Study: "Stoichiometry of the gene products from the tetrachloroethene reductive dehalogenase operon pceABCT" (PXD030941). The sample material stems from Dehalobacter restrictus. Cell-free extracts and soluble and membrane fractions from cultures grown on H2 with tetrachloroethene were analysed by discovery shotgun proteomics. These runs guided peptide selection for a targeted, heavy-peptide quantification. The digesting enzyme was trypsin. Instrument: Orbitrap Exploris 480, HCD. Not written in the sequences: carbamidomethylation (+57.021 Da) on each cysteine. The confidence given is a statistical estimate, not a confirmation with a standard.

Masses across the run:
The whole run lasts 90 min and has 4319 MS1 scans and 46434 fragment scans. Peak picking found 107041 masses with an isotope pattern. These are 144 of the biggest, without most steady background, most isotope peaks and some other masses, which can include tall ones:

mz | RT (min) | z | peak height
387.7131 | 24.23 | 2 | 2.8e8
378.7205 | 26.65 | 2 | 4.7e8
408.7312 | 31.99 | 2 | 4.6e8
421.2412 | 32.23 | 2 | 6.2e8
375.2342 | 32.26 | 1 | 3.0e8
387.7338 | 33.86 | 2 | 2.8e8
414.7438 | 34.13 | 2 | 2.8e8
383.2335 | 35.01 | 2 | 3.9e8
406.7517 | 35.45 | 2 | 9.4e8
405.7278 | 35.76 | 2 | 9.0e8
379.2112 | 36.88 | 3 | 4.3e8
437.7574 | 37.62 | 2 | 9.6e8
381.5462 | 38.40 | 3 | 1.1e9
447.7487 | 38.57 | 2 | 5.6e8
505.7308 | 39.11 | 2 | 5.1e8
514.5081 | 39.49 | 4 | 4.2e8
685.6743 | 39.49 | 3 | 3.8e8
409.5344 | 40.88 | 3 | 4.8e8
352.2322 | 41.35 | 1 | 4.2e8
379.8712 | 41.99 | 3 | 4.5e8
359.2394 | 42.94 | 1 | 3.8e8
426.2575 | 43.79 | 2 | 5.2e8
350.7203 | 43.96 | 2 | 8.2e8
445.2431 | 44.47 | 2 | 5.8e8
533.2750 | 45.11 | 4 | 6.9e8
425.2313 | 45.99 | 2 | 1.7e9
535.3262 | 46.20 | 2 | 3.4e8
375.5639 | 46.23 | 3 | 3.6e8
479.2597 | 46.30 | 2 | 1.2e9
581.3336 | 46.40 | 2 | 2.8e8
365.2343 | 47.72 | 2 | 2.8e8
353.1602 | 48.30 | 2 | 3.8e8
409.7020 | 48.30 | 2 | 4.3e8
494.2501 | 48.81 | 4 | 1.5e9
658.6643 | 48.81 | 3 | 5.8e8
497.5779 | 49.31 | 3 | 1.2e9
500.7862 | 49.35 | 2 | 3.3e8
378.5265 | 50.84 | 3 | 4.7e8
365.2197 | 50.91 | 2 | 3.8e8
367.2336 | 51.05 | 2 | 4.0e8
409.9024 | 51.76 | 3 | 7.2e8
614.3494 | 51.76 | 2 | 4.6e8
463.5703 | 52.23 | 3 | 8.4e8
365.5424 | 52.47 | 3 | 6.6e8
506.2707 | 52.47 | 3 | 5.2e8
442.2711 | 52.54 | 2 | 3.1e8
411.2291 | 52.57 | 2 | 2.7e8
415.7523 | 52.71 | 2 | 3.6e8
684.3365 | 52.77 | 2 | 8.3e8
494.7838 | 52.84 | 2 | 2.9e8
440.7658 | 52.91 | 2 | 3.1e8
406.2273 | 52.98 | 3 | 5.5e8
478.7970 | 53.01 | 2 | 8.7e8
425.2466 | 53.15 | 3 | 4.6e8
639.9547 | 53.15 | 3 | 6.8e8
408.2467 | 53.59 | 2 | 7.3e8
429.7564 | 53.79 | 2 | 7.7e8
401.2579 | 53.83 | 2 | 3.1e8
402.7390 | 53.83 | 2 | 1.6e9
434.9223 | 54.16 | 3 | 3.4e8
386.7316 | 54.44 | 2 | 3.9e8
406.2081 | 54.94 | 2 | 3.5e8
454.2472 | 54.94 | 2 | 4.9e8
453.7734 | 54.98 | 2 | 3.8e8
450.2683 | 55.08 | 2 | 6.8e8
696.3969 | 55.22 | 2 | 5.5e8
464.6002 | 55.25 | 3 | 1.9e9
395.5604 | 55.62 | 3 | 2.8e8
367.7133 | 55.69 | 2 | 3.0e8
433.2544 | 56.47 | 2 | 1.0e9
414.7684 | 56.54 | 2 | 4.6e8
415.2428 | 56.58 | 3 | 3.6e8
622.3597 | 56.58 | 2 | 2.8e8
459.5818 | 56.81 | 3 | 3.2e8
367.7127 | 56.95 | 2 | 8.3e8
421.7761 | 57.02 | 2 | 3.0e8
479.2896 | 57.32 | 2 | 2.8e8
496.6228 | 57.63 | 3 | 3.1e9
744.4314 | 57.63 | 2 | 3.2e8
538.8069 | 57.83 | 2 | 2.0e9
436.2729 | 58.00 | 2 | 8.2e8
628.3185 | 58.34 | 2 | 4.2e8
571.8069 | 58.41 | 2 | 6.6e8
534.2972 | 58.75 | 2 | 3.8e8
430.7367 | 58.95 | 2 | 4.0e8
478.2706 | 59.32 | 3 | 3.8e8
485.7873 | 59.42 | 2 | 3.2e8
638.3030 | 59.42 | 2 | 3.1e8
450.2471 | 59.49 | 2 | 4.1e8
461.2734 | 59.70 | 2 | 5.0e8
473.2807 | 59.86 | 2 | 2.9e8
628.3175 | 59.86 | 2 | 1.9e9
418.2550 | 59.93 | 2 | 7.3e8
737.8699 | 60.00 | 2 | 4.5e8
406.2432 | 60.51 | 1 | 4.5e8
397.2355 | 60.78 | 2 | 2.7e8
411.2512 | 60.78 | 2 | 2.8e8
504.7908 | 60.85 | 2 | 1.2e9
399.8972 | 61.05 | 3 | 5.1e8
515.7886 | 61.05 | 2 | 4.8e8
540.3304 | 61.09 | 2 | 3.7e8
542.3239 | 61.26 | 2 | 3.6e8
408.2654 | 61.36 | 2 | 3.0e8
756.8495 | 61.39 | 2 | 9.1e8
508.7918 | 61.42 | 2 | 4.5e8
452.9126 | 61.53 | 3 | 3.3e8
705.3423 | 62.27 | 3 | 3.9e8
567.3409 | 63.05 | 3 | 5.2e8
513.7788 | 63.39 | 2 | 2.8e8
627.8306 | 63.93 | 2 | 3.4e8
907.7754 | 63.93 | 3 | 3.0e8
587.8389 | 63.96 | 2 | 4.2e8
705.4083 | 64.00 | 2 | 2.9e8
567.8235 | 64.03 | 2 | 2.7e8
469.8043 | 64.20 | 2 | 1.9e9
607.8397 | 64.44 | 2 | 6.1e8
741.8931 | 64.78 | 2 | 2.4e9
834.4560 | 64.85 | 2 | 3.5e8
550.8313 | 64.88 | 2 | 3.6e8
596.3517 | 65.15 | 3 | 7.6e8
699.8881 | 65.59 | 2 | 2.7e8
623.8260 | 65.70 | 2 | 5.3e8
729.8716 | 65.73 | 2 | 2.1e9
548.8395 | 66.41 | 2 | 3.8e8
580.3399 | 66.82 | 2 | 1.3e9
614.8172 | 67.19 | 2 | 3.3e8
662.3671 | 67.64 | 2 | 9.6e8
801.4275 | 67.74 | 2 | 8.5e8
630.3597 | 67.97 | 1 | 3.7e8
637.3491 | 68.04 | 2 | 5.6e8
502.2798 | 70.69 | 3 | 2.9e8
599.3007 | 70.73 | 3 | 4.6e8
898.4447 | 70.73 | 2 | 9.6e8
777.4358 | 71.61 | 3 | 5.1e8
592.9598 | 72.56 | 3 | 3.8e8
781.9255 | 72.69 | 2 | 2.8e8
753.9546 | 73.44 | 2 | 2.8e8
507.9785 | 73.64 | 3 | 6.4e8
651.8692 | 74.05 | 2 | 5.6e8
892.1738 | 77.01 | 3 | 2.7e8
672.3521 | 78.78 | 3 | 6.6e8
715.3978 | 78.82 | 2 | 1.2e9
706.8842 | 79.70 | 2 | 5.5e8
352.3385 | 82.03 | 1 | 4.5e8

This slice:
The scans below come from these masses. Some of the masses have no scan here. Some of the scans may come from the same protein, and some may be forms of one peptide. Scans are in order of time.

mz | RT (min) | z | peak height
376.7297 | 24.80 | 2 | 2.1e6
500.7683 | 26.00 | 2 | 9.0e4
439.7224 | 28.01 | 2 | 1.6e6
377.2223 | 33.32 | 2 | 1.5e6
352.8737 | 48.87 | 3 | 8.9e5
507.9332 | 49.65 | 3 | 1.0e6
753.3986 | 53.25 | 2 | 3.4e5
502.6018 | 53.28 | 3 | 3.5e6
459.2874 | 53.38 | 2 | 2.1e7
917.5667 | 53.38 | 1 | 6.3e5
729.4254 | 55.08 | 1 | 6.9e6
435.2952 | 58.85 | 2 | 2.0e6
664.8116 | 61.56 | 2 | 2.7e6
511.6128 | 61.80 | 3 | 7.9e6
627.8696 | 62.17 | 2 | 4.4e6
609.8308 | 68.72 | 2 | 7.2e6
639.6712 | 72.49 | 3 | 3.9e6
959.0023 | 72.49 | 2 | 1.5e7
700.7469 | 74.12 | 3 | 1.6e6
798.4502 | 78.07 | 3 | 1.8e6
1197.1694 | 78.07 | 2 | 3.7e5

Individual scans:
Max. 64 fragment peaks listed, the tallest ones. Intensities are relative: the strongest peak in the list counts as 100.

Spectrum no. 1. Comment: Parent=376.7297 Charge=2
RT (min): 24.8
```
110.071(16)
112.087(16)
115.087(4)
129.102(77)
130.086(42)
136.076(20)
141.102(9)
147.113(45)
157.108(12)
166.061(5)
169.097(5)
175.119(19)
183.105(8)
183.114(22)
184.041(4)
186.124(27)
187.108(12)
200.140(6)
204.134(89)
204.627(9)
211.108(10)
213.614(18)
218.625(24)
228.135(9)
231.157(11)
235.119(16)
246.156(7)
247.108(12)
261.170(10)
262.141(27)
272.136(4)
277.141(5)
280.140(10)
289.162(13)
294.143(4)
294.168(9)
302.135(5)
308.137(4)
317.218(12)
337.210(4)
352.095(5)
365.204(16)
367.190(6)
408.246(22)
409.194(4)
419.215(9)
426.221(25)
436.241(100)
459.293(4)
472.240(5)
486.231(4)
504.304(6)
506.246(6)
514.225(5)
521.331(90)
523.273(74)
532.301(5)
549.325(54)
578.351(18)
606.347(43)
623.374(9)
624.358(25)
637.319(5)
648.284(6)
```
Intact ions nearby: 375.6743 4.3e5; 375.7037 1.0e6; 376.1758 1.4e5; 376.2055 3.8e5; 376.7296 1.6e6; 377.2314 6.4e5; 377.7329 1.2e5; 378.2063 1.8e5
Match: RHAAIGK
Assignment confidence: toss-up
Other possibilities: RHAALGK - toss-up
Matched peaks (first sequence): 147.113 y_1 | 204.134 y_2 | 317.218 y_3 | 459.293 y_5 | 294.168 b_2 | 365.204 b_3 | 436.241 b_4 | 218.625 b_4²⁺ | 549.325 b_5 | 606.347 b_6 | 129.102 y_1-H2O | 130.086 y_1-NH3 | 186.124 y_2-H2O | 187.108 y_2-NH3 | 277.141 b_2-NH3 | 419.215 b_4-NH3 | 532.301 b_5-NH3 | 337.210 a_3 | 408.246 a_4 | 521.331 a_5 | 578.351 a_6 | 280.140 int. HAA | 110.071 H immonium | 112.087 R-NH3 immonium

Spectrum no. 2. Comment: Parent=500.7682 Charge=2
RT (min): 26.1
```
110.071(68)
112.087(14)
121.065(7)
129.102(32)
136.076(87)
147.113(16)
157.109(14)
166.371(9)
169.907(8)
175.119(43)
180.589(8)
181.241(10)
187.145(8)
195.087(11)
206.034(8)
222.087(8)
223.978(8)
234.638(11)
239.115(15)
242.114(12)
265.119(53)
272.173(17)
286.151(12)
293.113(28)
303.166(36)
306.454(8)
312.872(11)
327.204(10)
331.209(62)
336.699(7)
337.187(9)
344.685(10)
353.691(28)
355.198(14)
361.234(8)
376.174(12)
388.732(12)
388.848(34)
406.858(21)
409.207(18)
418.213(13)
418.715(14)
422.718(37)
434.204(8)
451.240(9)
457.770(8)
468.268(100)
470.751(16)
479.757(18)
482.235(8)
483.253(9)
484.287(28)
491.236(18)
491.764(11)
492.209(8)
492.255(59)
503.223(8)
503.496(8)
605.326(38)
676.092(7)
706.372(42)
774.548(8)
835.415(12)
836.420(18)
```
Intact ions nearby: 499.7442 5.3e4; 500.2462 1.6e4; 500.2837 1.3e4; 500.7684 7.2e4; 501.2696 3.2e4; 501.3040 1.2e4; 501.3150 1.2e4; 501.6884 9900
Match: unidentified
A peptide near this m/z would explain some peaks: YETHHGVR, charge 2, m/z 499.74; its peaks: 175.119 y_1 | 293.113 b_2 | 331.209 y_3 | 468.268 y_4 | 605.326 y_5 | 706.372 y_6 | 835.415 y_7

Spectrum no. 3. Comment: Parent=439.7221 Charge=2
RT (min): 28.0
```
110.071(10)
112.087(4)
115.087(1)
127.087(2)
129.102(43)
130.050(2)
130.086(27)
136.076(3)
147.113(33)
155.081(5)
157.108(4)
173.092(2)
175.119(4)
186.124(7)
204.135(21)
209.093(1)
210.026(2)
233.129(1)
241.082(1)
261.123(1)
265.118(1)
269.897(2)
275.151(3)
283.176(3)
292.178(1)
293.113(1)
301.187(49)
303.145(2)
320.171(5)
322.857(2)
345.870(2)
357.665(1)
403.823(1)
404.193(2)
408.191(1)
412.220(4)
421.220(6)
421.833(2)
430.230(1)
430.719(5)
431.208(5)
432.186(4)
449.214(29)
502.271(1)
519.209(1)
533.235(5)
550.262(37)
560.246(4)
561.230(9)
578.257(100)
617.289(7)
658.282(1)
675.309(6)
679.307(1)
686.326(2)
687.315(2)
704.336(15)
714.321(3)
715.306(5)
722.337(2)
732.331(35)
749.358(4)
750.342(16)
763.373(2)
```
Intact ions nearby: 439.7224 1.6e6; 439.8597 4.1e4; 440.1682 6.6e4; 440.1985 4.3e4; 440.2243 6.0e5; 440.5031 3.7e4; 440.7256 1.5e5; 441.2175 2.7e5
Match: RYEEPGK
Assignment confidence: near certain
Matched peaks: 147.113 y_1 | 204.135 y_2 | 301.187 y_3 | 430.230 y_4 | 722.337 y_6 | 320.171 b_2 | 449.214 b_3 | 578.257 b_4 | 675.309 b_5 | 732.331 b_6 | 129.102 y_1-H2O | 130.086 y_1-NH3 | 186.124 y_2-H2O | 283.176 y_3-H2O | 412.220 y_4-H2O | 303.145 b_2-NH3 | 432.186 b_3-NH3 | 560.246 b_4-H2O | 561.230 b_4-NH3 | 658.282 b_5-NH3 | 714.321 b_6-H2O | 715.306 b_6-NH3 | 357.665 b_6-H2O²⁺ | 292.178 a_2 | 421.220 a_3 | 550.262 a_4 | 704.336 a_6 | 430.719 precursor-H2O²⁺ | 431.208 precursor-NH3²⁺ | 127.087 int. PG-CO | 155.081 int. PG | 265.118 int. YE-CO | 293.113 int. YE | 519.209 int. YEEP | 112.087 R-NH3 immonium | 136.076 Y immonium

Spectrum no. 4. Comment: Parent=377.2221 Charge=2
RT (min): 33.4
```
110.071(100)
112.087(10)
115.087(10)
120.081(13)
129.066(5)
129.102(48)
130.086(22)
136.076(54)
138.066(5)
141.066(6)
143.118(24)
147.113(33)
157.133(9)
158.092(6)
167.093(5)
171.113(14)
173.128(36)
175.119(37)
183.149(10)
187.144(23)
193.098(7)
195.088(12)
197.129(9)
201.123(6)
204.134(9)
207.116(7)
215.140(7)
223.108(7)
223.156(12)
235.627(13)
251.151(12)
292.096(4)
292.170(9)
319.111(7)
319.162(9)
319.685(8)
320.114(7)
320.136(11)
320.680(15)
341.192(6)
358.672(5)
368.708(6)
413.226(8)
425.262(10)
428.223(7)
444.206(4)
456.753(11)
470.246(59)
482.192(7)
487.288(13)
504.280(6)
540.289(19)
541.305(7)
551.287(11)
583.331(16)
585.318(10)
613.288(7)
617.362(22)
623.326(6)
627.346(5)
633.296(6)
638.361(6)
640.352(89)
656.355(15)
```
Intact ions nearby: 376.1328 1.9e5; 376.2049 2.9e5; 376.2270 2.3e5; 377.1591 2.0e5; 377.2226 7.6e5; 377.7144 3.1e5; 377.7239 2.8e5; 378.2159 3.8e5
Match: IGIGHTR
Assignment confidence: likely
Matched peaks: 175.119 y_1 | 413.226 y_3 | 470.246 y_4 | 235.627 y_4²⁺ | 583.331 y_5 | 292.170 y_5²⁺ | 640.352 y_6 | 320.680 y_6²⁺ | 171.113 b_2 | 158.092 y_1-NH3 | 623.326 y_6-NH3 | 143.118 a_2 | 368.708 precursor-NH3²⁺ | 167.093 int. GH-CO | 195.088 int. GH | 110.071 H immonium | 112.087 R-NH3 immonium

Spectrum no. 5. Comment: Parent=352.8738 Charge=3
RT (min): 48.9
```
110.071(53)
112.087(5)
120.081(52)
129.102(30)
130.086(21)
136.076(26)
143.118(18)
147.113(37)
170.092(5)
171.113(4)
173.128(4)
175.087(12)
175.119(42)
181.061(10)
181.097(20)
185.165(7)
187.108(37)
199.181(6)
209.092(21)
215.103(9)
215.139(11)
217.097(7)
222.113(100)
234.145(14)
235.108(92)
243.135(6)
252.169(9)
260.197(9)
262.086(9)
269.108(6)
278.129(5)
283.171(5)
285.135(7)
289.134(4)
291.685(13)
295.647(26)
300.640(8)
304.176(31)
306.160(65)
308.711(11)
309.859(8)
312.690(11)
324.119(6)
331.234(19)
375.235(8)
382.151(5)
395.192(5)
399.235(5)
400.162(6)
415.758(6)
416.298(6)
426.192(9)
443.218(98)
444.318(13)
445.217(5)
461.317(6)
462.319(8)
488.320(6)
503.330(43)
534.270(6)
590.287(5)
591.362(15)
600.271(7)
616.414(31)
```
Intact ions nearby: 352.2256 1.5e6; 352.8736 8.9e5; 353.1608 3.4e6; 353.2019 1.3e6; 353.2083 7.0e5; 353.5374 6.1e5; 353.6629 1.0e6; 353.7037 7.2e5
Match: EPDVLSLRK
Assignment confidence: near certain
Matched peaks: 147.113 y_1 | 416.298 y_3 | 503.330 y_4 | 252.169 y_4²⁺ | 616.414 y_5 | 308.711 y_5²⁺ | 415.758 y_7²⁺ | 309.859 y_8³⁺ | 129.102 y_1-H2O | 130.086 y_1-NH3 | 209.092 b_2-H2O | 324.119 b_3-H2O | 112.087 R-NH3 immonium

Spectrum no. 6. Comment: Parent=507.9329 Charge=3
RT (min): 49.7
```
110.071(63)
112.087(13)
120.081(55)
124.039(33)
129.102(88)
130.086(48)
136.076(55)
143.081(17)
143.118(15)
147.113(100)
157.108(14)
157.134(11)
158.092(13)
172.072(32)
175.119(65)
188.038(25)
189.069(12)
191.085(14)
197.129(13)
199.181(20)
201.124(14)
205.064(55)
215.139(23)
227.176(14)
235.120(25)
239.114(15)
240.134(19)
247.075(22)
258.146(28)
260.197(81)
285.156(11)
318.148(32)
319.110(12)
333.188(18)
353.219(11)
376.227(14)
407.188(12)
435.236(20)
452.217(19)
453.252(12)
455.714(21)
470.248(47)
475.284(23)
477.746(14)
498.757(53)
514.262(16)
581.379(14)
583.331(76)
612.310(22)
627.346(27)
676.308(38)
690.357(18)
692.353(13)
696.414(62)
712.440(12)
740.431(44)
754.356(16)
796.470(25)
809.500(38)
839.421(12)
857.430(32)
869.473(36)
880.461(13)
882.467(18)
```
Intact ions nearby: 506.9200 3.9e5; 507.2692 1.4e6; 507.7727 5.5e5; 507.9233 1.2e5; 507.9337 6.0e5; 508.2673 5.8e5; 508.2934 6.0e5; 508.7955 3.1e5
Match: GNLILTPHPGEM[Oxidation]AR
Assignment confidence: very likely
Matched peaks: 175.119 y_1 | 676.308 y_6 | 407.188 y_7²⁺ | 455.714 y_8²⁺ | 172.072 b_2 | 285.156 b_3 | 157.108 y_1-H2O | 158.092 y_1-NH3 | 612.310 y_6-CH4SO | 110.071 H immonium | 112.087 R-NH3 immonium

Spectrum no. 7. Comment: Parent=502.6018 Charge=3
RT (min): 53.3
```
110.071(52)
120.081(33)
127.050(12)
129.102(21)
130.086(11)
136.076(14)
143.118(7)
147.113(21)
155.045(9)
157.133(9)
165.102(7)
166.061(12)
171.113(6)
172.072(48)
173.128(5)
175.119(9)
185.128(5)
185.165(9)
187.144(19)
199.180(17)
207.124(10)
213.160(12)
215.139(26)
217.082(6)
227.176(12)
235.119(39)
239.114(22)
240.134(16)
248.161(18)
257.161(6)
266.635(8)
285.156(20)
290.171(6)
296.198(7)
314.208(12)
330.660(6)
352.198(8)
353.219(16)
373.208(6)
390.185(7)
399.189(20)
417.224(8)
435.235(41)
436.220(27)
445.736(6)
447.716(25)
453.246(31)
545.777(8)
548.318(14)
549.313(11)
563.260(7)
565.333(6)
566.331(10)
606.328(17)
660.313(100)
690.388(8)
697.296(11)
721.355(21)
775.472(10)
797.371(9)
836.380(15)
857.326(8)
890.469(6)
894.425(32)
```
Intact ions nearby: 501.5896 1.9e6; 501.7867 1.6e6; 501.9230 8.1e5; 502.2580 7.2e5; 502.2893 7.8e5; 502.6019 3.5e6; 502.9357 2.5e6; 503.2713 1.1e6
Relative to scan 6, this peptide measures about 15.99 Da lighter. The peaks in common include that scan's b_2, b_3 and y_1. Moved by the same mass, divided by the ion's charge: that scan's y_6 to 660.313, y_7²⁺ to 399.189, y_8²⁺ to 447.716.
Match: GNLILTPHPGEMAR
Assignment confidence: near certain
Matched peaks: 175.119 y_1 | 563.260 y_5 | 660.313 y_6 | 330.660 y_6²⁺ | 797.371 y_7 | 399.189 y_7²⁺ | 894.425 y_8 | 447.716 y_8²⁺ | 172.072 b_2 | 285.156 b_3 | 390.185 y_7-H2O²⁺ | 545.777 y_10-H2O²⁺ | 155.045 b_2-NH3 | 257.161 a_3 | 110.071 H immonium

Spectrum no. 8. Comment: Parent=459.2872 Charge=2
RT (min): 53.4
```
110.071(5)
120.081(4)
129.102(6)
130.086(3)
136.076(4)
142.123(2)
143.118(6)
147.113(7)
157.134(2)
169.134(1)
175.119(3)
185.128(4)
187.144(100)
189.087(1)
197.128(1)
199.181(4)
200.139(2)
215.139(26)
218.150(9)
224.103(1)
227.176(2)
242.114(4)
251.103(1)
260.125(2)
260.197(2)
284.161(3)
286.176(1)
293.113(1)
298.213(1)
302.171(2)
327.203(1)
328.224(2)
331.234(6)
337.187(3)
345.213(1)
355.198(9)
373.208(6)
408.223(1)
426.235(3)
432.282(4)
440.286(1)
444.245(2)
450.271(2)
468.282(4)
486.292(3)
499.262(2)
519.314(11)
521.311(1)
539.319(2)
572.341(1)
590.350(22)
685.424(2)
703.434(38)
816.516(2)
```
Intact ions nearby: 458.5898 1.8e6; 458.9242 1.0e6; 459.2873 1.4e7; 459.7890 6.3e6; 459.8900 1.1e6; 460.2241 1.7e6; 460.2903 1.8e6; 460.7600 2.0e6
Match: TLLASTLAK
Assignment confidence: near certain
Matched peaks: 147.113 y_1 | 218.150 y_2 | 331.234 y_3 | 432.282 y_4 | 519.314 y_5 | 590.350 y_6 | 703.434 y_7 | 816.516 y_8 | 215.139 b_2 | 328.224 b_3 | 486.292 b_5 | 129.102 y_1-H2O | 130.086 y_1-NH3 | 200.139 y_2-H2O | 572.341 y_6-H2O | 685.424 y_7-H2O | 197.128 b_2-H2O | 468.282 b_5-H2O | 187.144 a_2 | 157.134 int. LA-CO | 185.128 int. LA | 189.087 int. ST | 199.181 int. LL-CO | 227.176 int. LL | 242.114 int. AST-H2O | 260.125 int. AST | 284.161 int. STL-H2O | 286.176 int. TLA | 298.213 int. LLA | 302.171 int. STL | 373.208 int. LAST

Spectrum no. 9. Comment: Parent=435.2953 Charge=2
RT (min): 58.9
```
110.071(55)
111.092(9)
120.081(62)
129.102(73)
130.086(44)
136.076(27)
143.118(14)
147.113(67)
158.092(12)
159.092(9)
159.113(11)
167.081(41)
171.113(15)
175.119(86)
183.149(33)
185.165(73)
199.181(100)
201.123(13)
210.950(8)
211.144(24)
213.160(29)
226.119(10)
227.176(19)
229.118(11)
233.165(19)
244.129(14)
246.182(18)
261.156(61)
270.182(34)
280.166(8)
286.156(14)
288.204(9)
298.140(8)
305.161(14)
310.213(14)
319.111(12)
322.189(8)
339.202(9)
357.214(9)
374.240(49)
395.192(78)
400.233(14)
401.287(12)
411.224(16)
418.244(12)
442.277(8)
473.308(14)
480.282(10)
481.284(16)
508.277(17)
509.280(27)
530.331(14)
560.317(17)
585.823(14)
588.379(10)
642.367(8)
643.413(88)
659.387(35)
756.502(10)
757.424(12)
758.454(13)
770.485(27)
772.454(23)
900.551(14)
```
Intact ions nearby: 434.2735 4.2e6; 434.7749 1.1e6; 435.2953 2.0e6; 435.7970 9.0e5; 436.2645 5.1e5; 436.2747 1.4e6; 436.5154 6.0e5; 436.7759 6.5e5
Match: LIGIVLNK
Assignment confidence: very likely
Matched peaks: 147.113 y_1 | 261.156 y_2 | 374.240 y_3 | 473.308 y_4 | 643.413 y_6 | 756.502 y_7 | 227.176 b_2 | 129.102 y_1-H2O | 130.086 y_1-NH3 | 244.129 y_2-NH3 | 357.214 y_3-NH3 | 199.181 a_2 | 270.182 int. GIV

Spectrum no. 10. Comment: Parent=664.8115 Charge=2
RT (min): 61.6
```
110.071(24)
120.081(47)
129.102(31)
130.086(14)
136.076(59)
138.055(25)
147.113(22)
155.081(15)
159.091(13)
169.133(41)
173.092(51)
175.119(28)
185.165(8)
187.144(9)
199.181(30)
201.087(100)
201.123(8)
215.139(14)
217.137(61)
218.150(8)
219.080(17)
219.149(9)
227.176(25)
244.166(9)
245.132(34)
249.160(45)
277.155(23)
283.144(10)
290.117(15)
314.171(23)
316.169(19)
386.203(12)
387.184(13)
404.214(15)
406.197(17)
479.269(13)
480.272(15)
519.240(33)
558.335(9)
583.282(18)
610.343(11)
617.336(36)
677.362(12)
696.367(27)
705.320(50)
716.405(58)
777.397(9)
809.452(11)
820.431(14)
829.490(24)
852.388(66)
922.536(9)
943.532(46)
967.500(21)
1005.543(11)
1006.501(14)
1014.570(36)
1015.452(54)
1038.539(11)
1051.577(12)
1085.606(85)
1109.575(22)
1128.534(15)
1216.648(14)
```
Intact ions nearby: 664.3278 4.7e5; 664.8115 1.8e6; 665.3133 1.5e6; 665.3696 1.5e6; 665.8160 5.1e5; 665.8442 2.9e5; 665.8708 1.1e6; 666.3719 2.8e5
Match: AEIYFWDQEK
Assignment confidence: near certain
Matched peaks: 147.113 y_1 | 404.214 y_3 | 519.240 y_4 | 705.320 y_5 | 852.388 y_6 | 1015.452 y_7 | 1128.534 y_8 | 201.087 b_2 | 314.171 b_3 | 129.102 y_1-H2O | 130.086 y_1-NH3 | 386.203 y_3-H2O | 387.184 y_3-NH3 | 173.092 a_2 | 406.197 int. EIY | 120.081 F immonium | 136.076 Y immonium | 159.091 W immonium
Likely also present: IMAANLVNNLTR, charge 2, m/z 665.37; its peaks: 175.119 y_1 | 245.132 b_2 | 316.169 b_3 | 617.336 y_5 | 716.405 y_6 | 829.490 y_7 | 943.532 y_8 | 1014.570 y_9 | 1085.606 y_10 | 1216.648 y_11

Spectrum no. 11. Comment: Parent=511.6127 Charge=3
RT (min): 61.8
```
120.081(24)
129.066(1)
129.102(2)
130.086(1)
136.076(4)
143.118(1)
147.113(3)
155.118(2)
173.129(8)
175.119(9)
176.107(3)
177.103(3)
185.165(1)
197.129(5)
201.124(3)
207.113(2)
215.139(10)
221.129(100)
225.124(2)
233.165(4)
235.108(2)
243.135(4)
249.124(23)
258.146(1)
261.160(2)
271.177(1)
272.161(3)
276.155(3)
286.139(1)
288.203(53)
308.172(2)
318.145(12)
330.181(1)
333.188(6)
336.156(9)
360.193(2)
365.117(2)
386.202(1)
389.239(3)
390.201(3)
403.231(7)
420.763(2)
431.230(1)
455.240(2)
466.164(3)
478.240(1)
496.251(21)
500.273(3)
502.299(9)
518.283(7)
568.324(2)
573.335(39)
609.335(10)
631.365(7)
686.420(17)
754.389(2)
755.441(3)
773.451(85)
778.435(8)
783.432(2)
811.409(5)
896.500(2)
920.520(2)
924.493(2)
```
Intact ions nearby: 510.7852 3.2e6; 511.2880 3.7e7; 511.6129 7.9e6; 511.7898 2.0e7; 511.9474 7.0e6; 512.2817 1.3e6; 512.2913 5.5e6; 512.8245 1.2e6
Match: LGHFLGEGLIYTGR
Assignment confidence: near certain
Matched peaks: 175.119 y_1 | 333.188 y_3 | 496.251 y_4 | 609.335 y_5 | 308.172 b_3 | 455.240 b_4 | 568.324 b_5 | 754.389 b_7 | 811.409 b_8 | 924.493 b_9 | 478.240 y_4-H2O | 143.118 a_2 | 896.500 a_9 | 120.081 F immonium | 136.076 Y immonium

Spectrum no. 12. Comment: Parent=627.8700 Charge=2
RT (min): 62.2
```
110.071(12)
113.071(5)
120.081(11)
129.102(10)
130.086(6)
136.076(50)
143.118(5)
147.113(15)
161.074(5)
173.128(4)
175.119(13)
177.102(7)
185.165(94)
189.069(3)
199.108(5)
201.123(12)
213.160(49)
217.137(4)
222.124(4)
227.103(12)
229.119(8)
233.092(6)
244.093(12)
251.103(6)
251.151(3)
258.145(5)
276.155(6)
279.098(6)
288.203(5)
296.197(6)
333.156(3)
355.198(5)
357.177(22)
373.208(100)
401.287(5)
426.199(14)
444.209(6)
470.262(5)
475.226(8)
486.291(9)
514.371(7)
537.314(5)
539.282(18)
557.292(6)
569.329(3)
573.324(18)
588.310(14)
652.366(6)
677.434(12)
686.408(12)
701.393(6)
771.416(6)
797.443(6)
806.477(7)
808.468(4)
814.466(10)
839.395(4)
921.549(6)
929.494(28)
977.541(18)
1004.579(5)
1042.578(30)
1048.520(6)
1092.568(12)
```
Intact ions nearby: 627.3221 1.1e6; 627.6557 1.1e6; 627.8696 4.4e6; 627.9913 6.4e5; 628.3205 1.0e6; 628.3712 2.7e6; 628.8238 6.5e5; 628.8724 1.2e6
Match: LVIDQISIPEK
Assignment confidence: near certain
Matched peaks: 147.113 y_1 | 276.155 y_2 | 373.208 y_3 | 486.291 y_4 | 573.324 y_5 | 686.408 y_6 | 814.466 y_7 | 929.494 y_8 | 1042.578 y_9 | 213.160 b_2 | 569.329 b_5 | 129.102 y_1-H2O | 130.086 y_1-NH3 | 258.145 y_2-H2O | 355.198 y_3-H2O | 797.443 y_7-NH3 | 185.165 a_2 | 173.128 int. IS-CO | 199.108 int. PE-CO | 201.123 int. IS | 227.103 int. PE | 229.119 int. ID | 244.093 int. DQ | 357.177 int. IDQ | 444.209 int. DQIS | 470.262 int. IDQI
Likely also present: YDGNEYLILR, charge 2, m/z 628.32; its peaks: 175.119 y_1 | 279.098 b_2 | 288.203 y_2 | 401.287 y_3 | 514.371 y_4 | 677.434 y_5 | 806.477 y_6 | 977.541 y_8 | 1092.568 y_9

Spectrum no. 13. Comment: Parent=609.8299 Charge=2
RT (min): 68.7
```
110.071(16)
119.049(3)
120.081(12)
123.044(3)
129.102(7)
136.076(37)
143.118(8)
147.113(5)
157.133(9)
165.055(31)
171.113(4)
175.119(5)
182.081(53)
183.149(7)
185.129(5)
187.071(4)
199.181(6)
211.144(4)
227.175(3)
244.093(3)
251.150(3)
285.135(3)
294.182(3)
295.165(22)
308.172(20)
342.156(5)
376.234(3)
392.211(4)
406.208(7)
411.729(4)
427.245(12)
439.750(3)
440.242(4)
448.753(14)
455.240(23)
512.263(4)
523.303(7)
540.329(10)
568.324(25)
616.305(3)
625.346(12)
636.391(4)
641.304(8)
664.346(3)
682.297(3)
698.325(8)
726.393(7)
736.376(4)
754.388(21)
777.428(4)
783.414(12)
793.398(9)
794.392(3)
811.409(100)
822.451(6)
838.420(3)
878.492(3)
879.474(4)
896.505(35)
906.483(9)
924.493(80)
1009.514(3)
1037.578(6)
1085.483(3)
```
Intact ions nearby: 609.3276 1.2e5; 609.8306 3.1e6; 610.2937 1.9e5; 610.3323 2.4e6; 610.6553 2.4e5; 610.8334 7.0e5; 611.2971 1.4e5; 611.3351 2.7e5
Compared with scan 11, this peptide measures about 314.17 Da lighter. Recurring here: scan 11's b_3, b_4, b_5, b_7, b_8 and b_9. Moved by the same mass: that scan's y_4 to 182.081 (y_1 here), y_5 to 295.165 (y_2 here).
Match: LGHFLGEGLIY
Assignment confidence: near certain
Matched peaks: 182.081 y_1 | 295.165 y_2 | 171.113 b_2 | 308.172 b_3 | 455.240 b_4 | 568.324 b_5 | 625.346 b_6 | 754.388 b_7 | 811.409 b_8 | 406.208 b_8²⁺ | 924.493 b_9 | 1037.578 b_10 | 736.376 b_7-H2O | 793.398 b_8-H2O | 906.483 b_9-H2O | 143.118 a_2 | 427.245 a_4 | 540.329 a_5 | 726.393 a_7 | 783.414 a_8 | 896.505 a_9 | 187.071 int. GE | 199.181 int. LI-CO | 227.175 int. LI | 244.093 int. GEG | 285.135 int. HF | 342.156 int. GHF | 110.071 H immonium | 120.081 F immonium | 136.076 Y immonium

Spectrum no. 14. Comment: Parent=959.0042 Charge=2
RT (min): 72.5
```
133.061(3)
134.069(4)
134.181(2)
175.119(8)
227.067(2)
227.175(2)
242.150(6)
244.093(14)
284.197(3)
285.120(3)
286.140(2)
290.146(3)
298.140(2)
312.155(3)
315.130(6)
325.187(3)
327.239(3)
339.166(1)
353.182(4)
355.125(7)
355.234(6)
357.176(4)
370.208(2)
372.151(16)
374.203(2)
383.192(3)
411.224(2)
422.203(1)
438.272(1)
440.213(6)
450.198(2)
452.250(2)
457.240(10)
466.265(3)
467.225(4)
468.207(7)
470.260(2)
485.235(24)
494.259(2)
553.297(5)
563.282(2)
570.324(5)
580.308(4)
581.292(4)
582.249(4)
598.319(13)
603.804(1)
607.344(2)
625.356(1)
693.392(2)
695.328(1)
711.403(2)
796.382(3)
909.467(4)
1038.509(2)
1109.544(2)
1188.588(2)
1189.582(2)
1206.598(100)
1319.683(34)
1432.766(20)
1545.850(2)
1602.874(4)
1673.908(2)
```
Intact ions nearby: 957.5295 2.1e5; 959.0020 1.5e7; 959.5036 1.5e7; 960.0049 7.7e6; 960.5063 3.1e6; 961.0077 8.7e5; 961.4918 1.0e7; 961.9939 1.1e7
Match: DQAGLIIPAEITIYEDR
Assignment confidence: near certain
Matched peaks: 175.119 y_1 | 290.146 y_2 | 582.249 y_4 | 695.328 y_5 | 796.382 y_6 | 909.467 y_7 | 1038.509 y_8 | 1109.544 y_9 | 1206.598 y_10 | 603.804 y_10²⁺ | 1319.683 y_11 | 1432.766 y_12 | 1545.850 y_13 | 1602.874 y_14 | 1673.908 y_15 | 244.093 b_2 | 315.130 b_3 | 372.151 b_4 | 485.235 b_5 | 598.319 b_6 | 711.403 b_7 | 1188.588 y_10-H2O | 1189.582 y_10-NH3 | 227.067 b_2-NH3 | 355.125 b_4-NH3 | 467.225 b_5-H2O | 468.207 b_5-NH3 | 580.308 b_6-H2O | 581.292 b_6-NH3 | 693.392 b_7-H2O | 457.240 a_5 | 570.324 a_6 | 227.175 int. LI | 242.150 int. AGL | 284.197 int. GLI | 298.140 int. PAE | 355.234 int. AGLI | 370.208 int. QAGL | 411.224 int. IPAE | 625.356 int. PAEITI

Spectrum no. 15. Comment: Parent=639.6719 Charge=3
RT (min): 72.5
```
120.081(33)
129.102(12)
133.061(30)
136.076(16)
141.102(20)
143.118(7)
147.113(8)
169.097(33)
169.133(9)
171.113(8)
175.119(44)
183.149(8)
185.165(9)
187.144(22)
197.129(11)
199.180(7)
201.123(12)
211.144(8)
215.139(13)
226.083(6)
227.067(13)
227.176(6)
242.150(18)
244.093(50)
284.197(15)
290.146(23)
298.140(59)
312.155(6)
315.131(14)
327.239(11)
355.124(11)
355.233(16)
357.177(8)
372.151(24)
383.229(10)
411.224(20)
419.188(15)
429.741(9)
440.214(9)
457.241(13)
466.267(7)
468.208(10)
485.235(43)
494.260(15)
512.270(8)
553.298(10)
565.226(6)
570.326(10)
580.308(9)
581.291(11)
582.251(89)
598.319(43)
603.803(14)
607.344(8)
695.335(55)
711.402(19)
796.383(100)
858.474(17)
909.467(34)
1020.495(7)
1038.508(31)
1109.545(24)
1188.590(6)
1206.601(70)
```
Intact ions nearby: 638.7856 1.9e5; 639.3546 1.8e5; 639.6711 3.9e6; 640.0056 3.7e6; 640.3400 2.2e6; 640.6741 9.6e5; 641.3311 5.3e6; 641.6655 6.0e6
The same neutral mass as scan 14, at another charge and at about the same time. Shared peaks include that scan's y_4, y_5, y_6, y_7, y_8, y_9, y_10 and y_10²⁺.
Match: DQAGLIIPAEITIYEDR
Assignment confidence: near certain
Matched peaks: 175.119 y_1 | 290.146 y_2 | 419.188 y_3 | 582.251 y_4 | 695.335 y_5 | 796.383 y_6 | 909.467 y_7 | 1038.508 y_8 | 1109.545 y_9 | 1206.601 y_10 | 603.803 y_10²⁺ | 244.093 b_2 | 315.131 b_3 | 372.151 b_4 | 485.235 b_5 | 598.319 b_6 | 711.402 b_7 | 565.226 y_4-NH3 | 1020.495 y_8-H2O | 1188.590 y_10-H2O | 226.083 b_2-H2O | 227.067 b_2-NH3 | 355.124 b_4-NH3 | 468.208 b_5-NH3 | 580.308 b_6-H2O | 581.291 b_6-NH3 | 457.241 a_5 | 570.326 a_6 | 141.102 int. PA-CO | 143.118 int. GL-CO | 169.097 int. PA | 171.113 int. GL | 183.149 int. IP-CO | 187.144 int. IT-CO | 197.129 int. IT-H2O | 199.180 int. LI-CO | 211.144 int. IP | 215.139 int. IT | 227.176 int. LI | 242.150 int. AGL | 284.197 int. GLI | 298.140 int. PAE | 355.233 int. AGLI | 411.224 int. IPAE | 512.270 int. PAEIT | 136.076 Y immonium

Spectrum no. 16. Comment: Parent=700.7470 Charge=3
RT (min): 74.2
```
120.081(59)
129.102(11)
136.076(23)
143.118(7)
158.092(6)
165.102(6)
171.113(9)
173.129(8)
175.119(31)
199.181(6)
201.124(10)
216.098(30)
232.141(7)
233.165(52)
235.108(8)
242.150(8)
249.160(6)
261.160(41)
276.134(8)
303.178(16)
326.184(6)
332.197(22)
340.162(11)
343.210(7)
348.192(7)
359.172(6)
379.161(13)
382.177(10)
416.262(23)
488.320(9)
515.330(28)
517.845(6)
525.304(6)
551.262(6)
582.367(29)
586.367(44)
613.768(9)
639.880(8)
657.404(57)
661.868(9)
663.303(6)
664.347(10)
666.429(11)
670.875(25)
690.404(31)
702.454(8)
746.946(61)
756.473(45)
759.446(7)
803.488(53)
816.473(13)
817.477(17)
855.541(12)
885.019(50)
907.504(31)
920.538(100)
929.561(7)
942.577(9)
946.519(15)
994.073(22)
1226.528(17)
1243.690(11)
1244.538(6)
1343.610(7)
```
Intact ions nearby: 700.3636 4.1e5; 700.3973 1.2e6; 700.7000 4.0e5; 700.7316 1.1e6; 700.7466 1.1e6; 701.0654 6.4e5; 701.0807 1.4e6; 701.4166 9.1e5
Match: IFAYLLTDEVIRPLIPAR
Assignment confidence: near certain
Matched peaks: 175.119 y_1 | 343.210 y_3 | 666.429 y_6 | 517.845 y_9²⁺ | 582.367 y_10²⁺ | 639.880 y_11²⁺ | 690.404 y_12²⁺ | 746.946 y_13²⁺ | 803.488 y_14²⁺ | 885.019 y_15²⁺ | 920.538 y_16²⁺ | 994.073 y_17²⁺ | 261.160 b_2 | 332.197 b_3 | 158.092 y_1-NH3 | 326.184 y_3-NH3 | 233.165 a_2 | 235.108 int. AY | 348.192 int. AYL | 382.177 int. FAY | 120.081 F immonium | 136.076 Y immonium
Likely also present: FQTVIVAPPTVEDTISILR, charge 3, m/z 700.40; its peaks: 276.134 b_2 | 488.320 y_4 | 702.454 y_6 | 817.477 y_7 | 946.519 y_8 | 1243.690 y_11

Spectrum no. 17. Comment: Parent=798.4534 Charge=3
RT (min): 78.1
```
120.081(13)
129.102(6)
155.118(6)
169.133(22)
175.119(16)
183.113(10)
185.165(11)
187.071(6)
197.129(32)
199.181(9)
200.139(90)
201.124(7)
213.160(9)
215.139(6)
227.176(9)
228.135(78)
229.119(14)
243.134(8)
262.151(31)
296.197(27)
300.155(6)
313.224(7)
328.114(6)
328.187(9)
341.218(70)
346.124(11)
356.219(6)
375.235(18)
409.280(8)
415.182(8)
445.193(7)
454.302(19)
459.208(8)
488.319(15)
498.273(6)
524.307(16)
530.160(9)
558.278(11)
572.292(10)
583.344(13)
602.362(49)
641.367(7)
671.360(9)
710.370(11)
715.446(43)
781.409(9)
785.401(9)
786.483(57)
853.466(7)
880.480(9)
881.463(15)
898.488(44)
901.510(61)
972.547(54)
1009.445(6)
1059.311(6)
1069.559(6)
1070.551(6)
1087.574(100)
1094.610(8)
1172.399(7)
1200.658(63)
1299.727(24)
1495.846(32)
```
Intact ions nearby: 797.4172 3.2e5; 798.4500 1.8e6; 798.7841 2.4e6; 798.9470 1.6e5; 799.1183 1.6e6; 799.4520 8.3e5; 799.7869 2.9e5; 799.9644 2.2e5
Match: NILIETDVPVVLDADALNLISR
Assignment confidence: very likely
Matched peaks: 175.119 y_1 | 262.151 y_2 | 375.235 y_3 | 488.319 y_4 | 602.362 y_5 | 715.446 y_6 | 786.483 y_7 | 901.510 y_8 | 972.547 y_9 | 1087.574 y_10 | 1200.658 y_11 | 1299.727 y_12 | 1495.846 y_14 | 228.135 b_2 | 341.218 b_3 | 454.302 b_4 | 583.344 b_5 | 898.488 b_8 | 1094.610 b_10 | 1069.559 y_10-H2O | 1070.551 y_10-NH3 | 641.367 y_12-H2O²⁺ | 781.409 b_7-H2O | 880.480 b_8-H2O | 881.463 b_8-NH3 | 200.139 a_2 | 313.224 a_3 | 169.133 int. VP-CO | 183.113 int. IS-H2O | 185.165 int. VL-CO | 187.071 int. DA | 197.129 int. VP | 199.181 int. IL-CO | 201.124 int. IS | 213.160 int. VL | 215.139 int. IE-CO | 227.176 int. IL | 229.119 int. LD | 243.134 int. IE | 296.197 int. VPV | 300.155 int. LDA | 328.114 int. ETD-H2O | 328.187 int. VLD | 346.124 int. ETD | 356.219 int. LIE | 409.280 int. PVVL | 415.182 int. LDAD | 445.193 int. ETDV | 459.208 int. IETD | 524.307 int. PVVLD

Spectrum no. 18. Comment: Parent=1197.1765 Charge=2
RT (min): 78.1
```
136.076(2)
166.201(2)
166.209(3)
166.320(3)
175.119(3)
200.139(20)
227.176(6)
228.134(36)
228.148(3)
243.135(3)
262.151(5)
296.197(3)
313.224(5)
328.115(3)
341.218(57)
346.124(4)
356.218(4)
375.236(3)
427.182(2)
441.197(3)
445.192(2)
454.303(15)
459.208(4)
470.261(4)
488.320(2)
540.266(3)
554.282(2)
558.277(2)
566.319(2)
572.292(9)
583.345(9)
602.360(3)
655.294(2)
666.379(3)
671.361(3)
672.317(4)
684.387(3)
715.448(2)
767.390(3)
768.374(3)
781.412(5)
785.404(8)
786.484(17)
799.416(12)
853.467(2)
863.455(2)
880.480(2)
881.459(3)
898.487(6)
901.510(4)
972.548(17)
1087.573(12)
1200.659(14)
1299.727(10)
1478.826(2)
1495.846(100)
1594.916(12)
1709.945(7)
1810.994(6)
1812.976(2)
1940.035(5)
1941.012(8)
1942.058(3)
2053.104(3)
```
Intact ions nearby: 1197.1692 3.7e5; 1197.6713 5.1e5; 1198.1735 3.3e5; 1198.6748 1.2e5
Same neutral mass as scan 17, at another charge and at about the same time. Shared peaks include that scan's y_6, y_7, y_8, y_9, y_10, y_11, y_12 and y_14.
Match: NILIETDVPVVLDADALNLISR
Assignment confidence: very likely
Matched peaks: 175.119 y_1 | 262.151 y_2 | 375.236 y_3 | 488.320 y_4 | 602.360 y_5 | 715.448 y_6 | 786.484 y_7 | 901.510 y_8 | 972.548 y_9 | 1087.573 y_10 | 1200.659 y_11 | 1299.727 y_12 | 1495.846 y_14 | 1594.916 y_15 | 1709.945 y_16 | 1810.994 y_17 | 1940.035 y_18 | 2053.104 y_19 | 228.134 b_2 | 341.218 b_3 | 454.303 b_4 | 583.345 b_5 | 684.387 b_6 | 799.416 b_7 | 898.487 b_8 | 1478.826 y_14-NH3 | 566.319 b_5-NH3 | 666.379 b_6-H2O | 781.412 b_7-H2O | 880.480 b_8-H2O | 881.459 b_8-NH3 | 200.139 a_2 | 313.224 a_3 | 227.176 int. IL | 243.135 int. IE | 296.197 int. VPV | 328.115 int. ETD-H2O | 346.124 int. ETD | 356.218 int. LIE | 445.192 int. ETDV | 459.208 int. IETD

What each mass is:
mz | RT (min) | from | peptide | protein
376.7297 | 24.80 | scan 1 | RHAAIGK (I or L uncertain) | -
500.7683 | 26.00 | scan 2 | unlabelled | -
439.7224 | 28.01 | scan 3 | RYEEPGK | Type II toxin-antitoxin system prevent-host-death family antitoxin (A0A857DFP7)
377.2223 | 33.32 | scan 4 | IGIGHTR (uncertain) | -
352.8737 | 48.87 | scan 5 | EPDVLSLRK | nnrD
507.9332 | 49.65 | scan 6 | GNLILTPHPGEM[Oxidation]AR | nnrD
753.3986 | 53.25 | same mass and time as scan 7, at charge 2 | GNLILTPHPGEMAR | nnrD
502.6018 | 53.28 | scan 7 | GNLILTPHPGEMAR | nnrD
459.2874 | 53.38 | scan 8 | TLLASTLAK | -
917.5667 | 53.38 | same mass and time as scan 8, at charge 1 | TLLASTLAK | -
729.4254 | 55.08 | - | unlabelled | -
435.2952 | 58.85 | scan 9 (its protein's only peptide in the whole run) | LIGIVLNK | non-specific protein-tyrosine kinase (A0A857DJP3) (rests on one peptide)
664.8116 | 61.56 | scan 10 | AEIYFWDQEK | Type II toxin-antitoxin system prevent-host-death family antitoxin (A0A857DFP7)
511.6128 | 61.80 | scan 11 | LGHFLGEGLIYTGR | nnrD
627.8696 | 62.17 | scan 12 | LVIDQISIPEK | nnrD
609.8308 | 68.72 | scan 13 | LGHFLGEGLIY | nnrD
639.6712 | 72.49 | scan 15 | DQAGLIIPAEITIYEDR | rplK
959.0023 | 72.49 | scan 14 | DQAGLIIPAEITIYEDR | rplK
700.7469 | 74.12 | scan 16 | IFAYLLTDEVIRPLIPAR | nnrD
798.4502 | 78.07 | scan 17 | NILIETDVPVVLDADALNLISR | nnrD
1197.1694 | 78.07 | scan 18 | NILIETDVPVVLDADALNLISR | nnrD

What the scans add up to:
- Scans 3 and 10: 2 peptides of Type II toxin-antitoxin system prevent-host-death family antitoxin (GQ588_03140, A0A857DFP7). These scans cover residues 38-44 and 53-62 of its 239 residues.
- Scans 5, 6, 7, 11, 12, 13, 16, 17 and 18: 7 peptides of Bifunctional NAD(P)H-hydrate repair enzyme (nnrD, A0A857DJ22). These scans cover residues 199-223, 230-247, 353-383 and 386-399 of its 525 residues.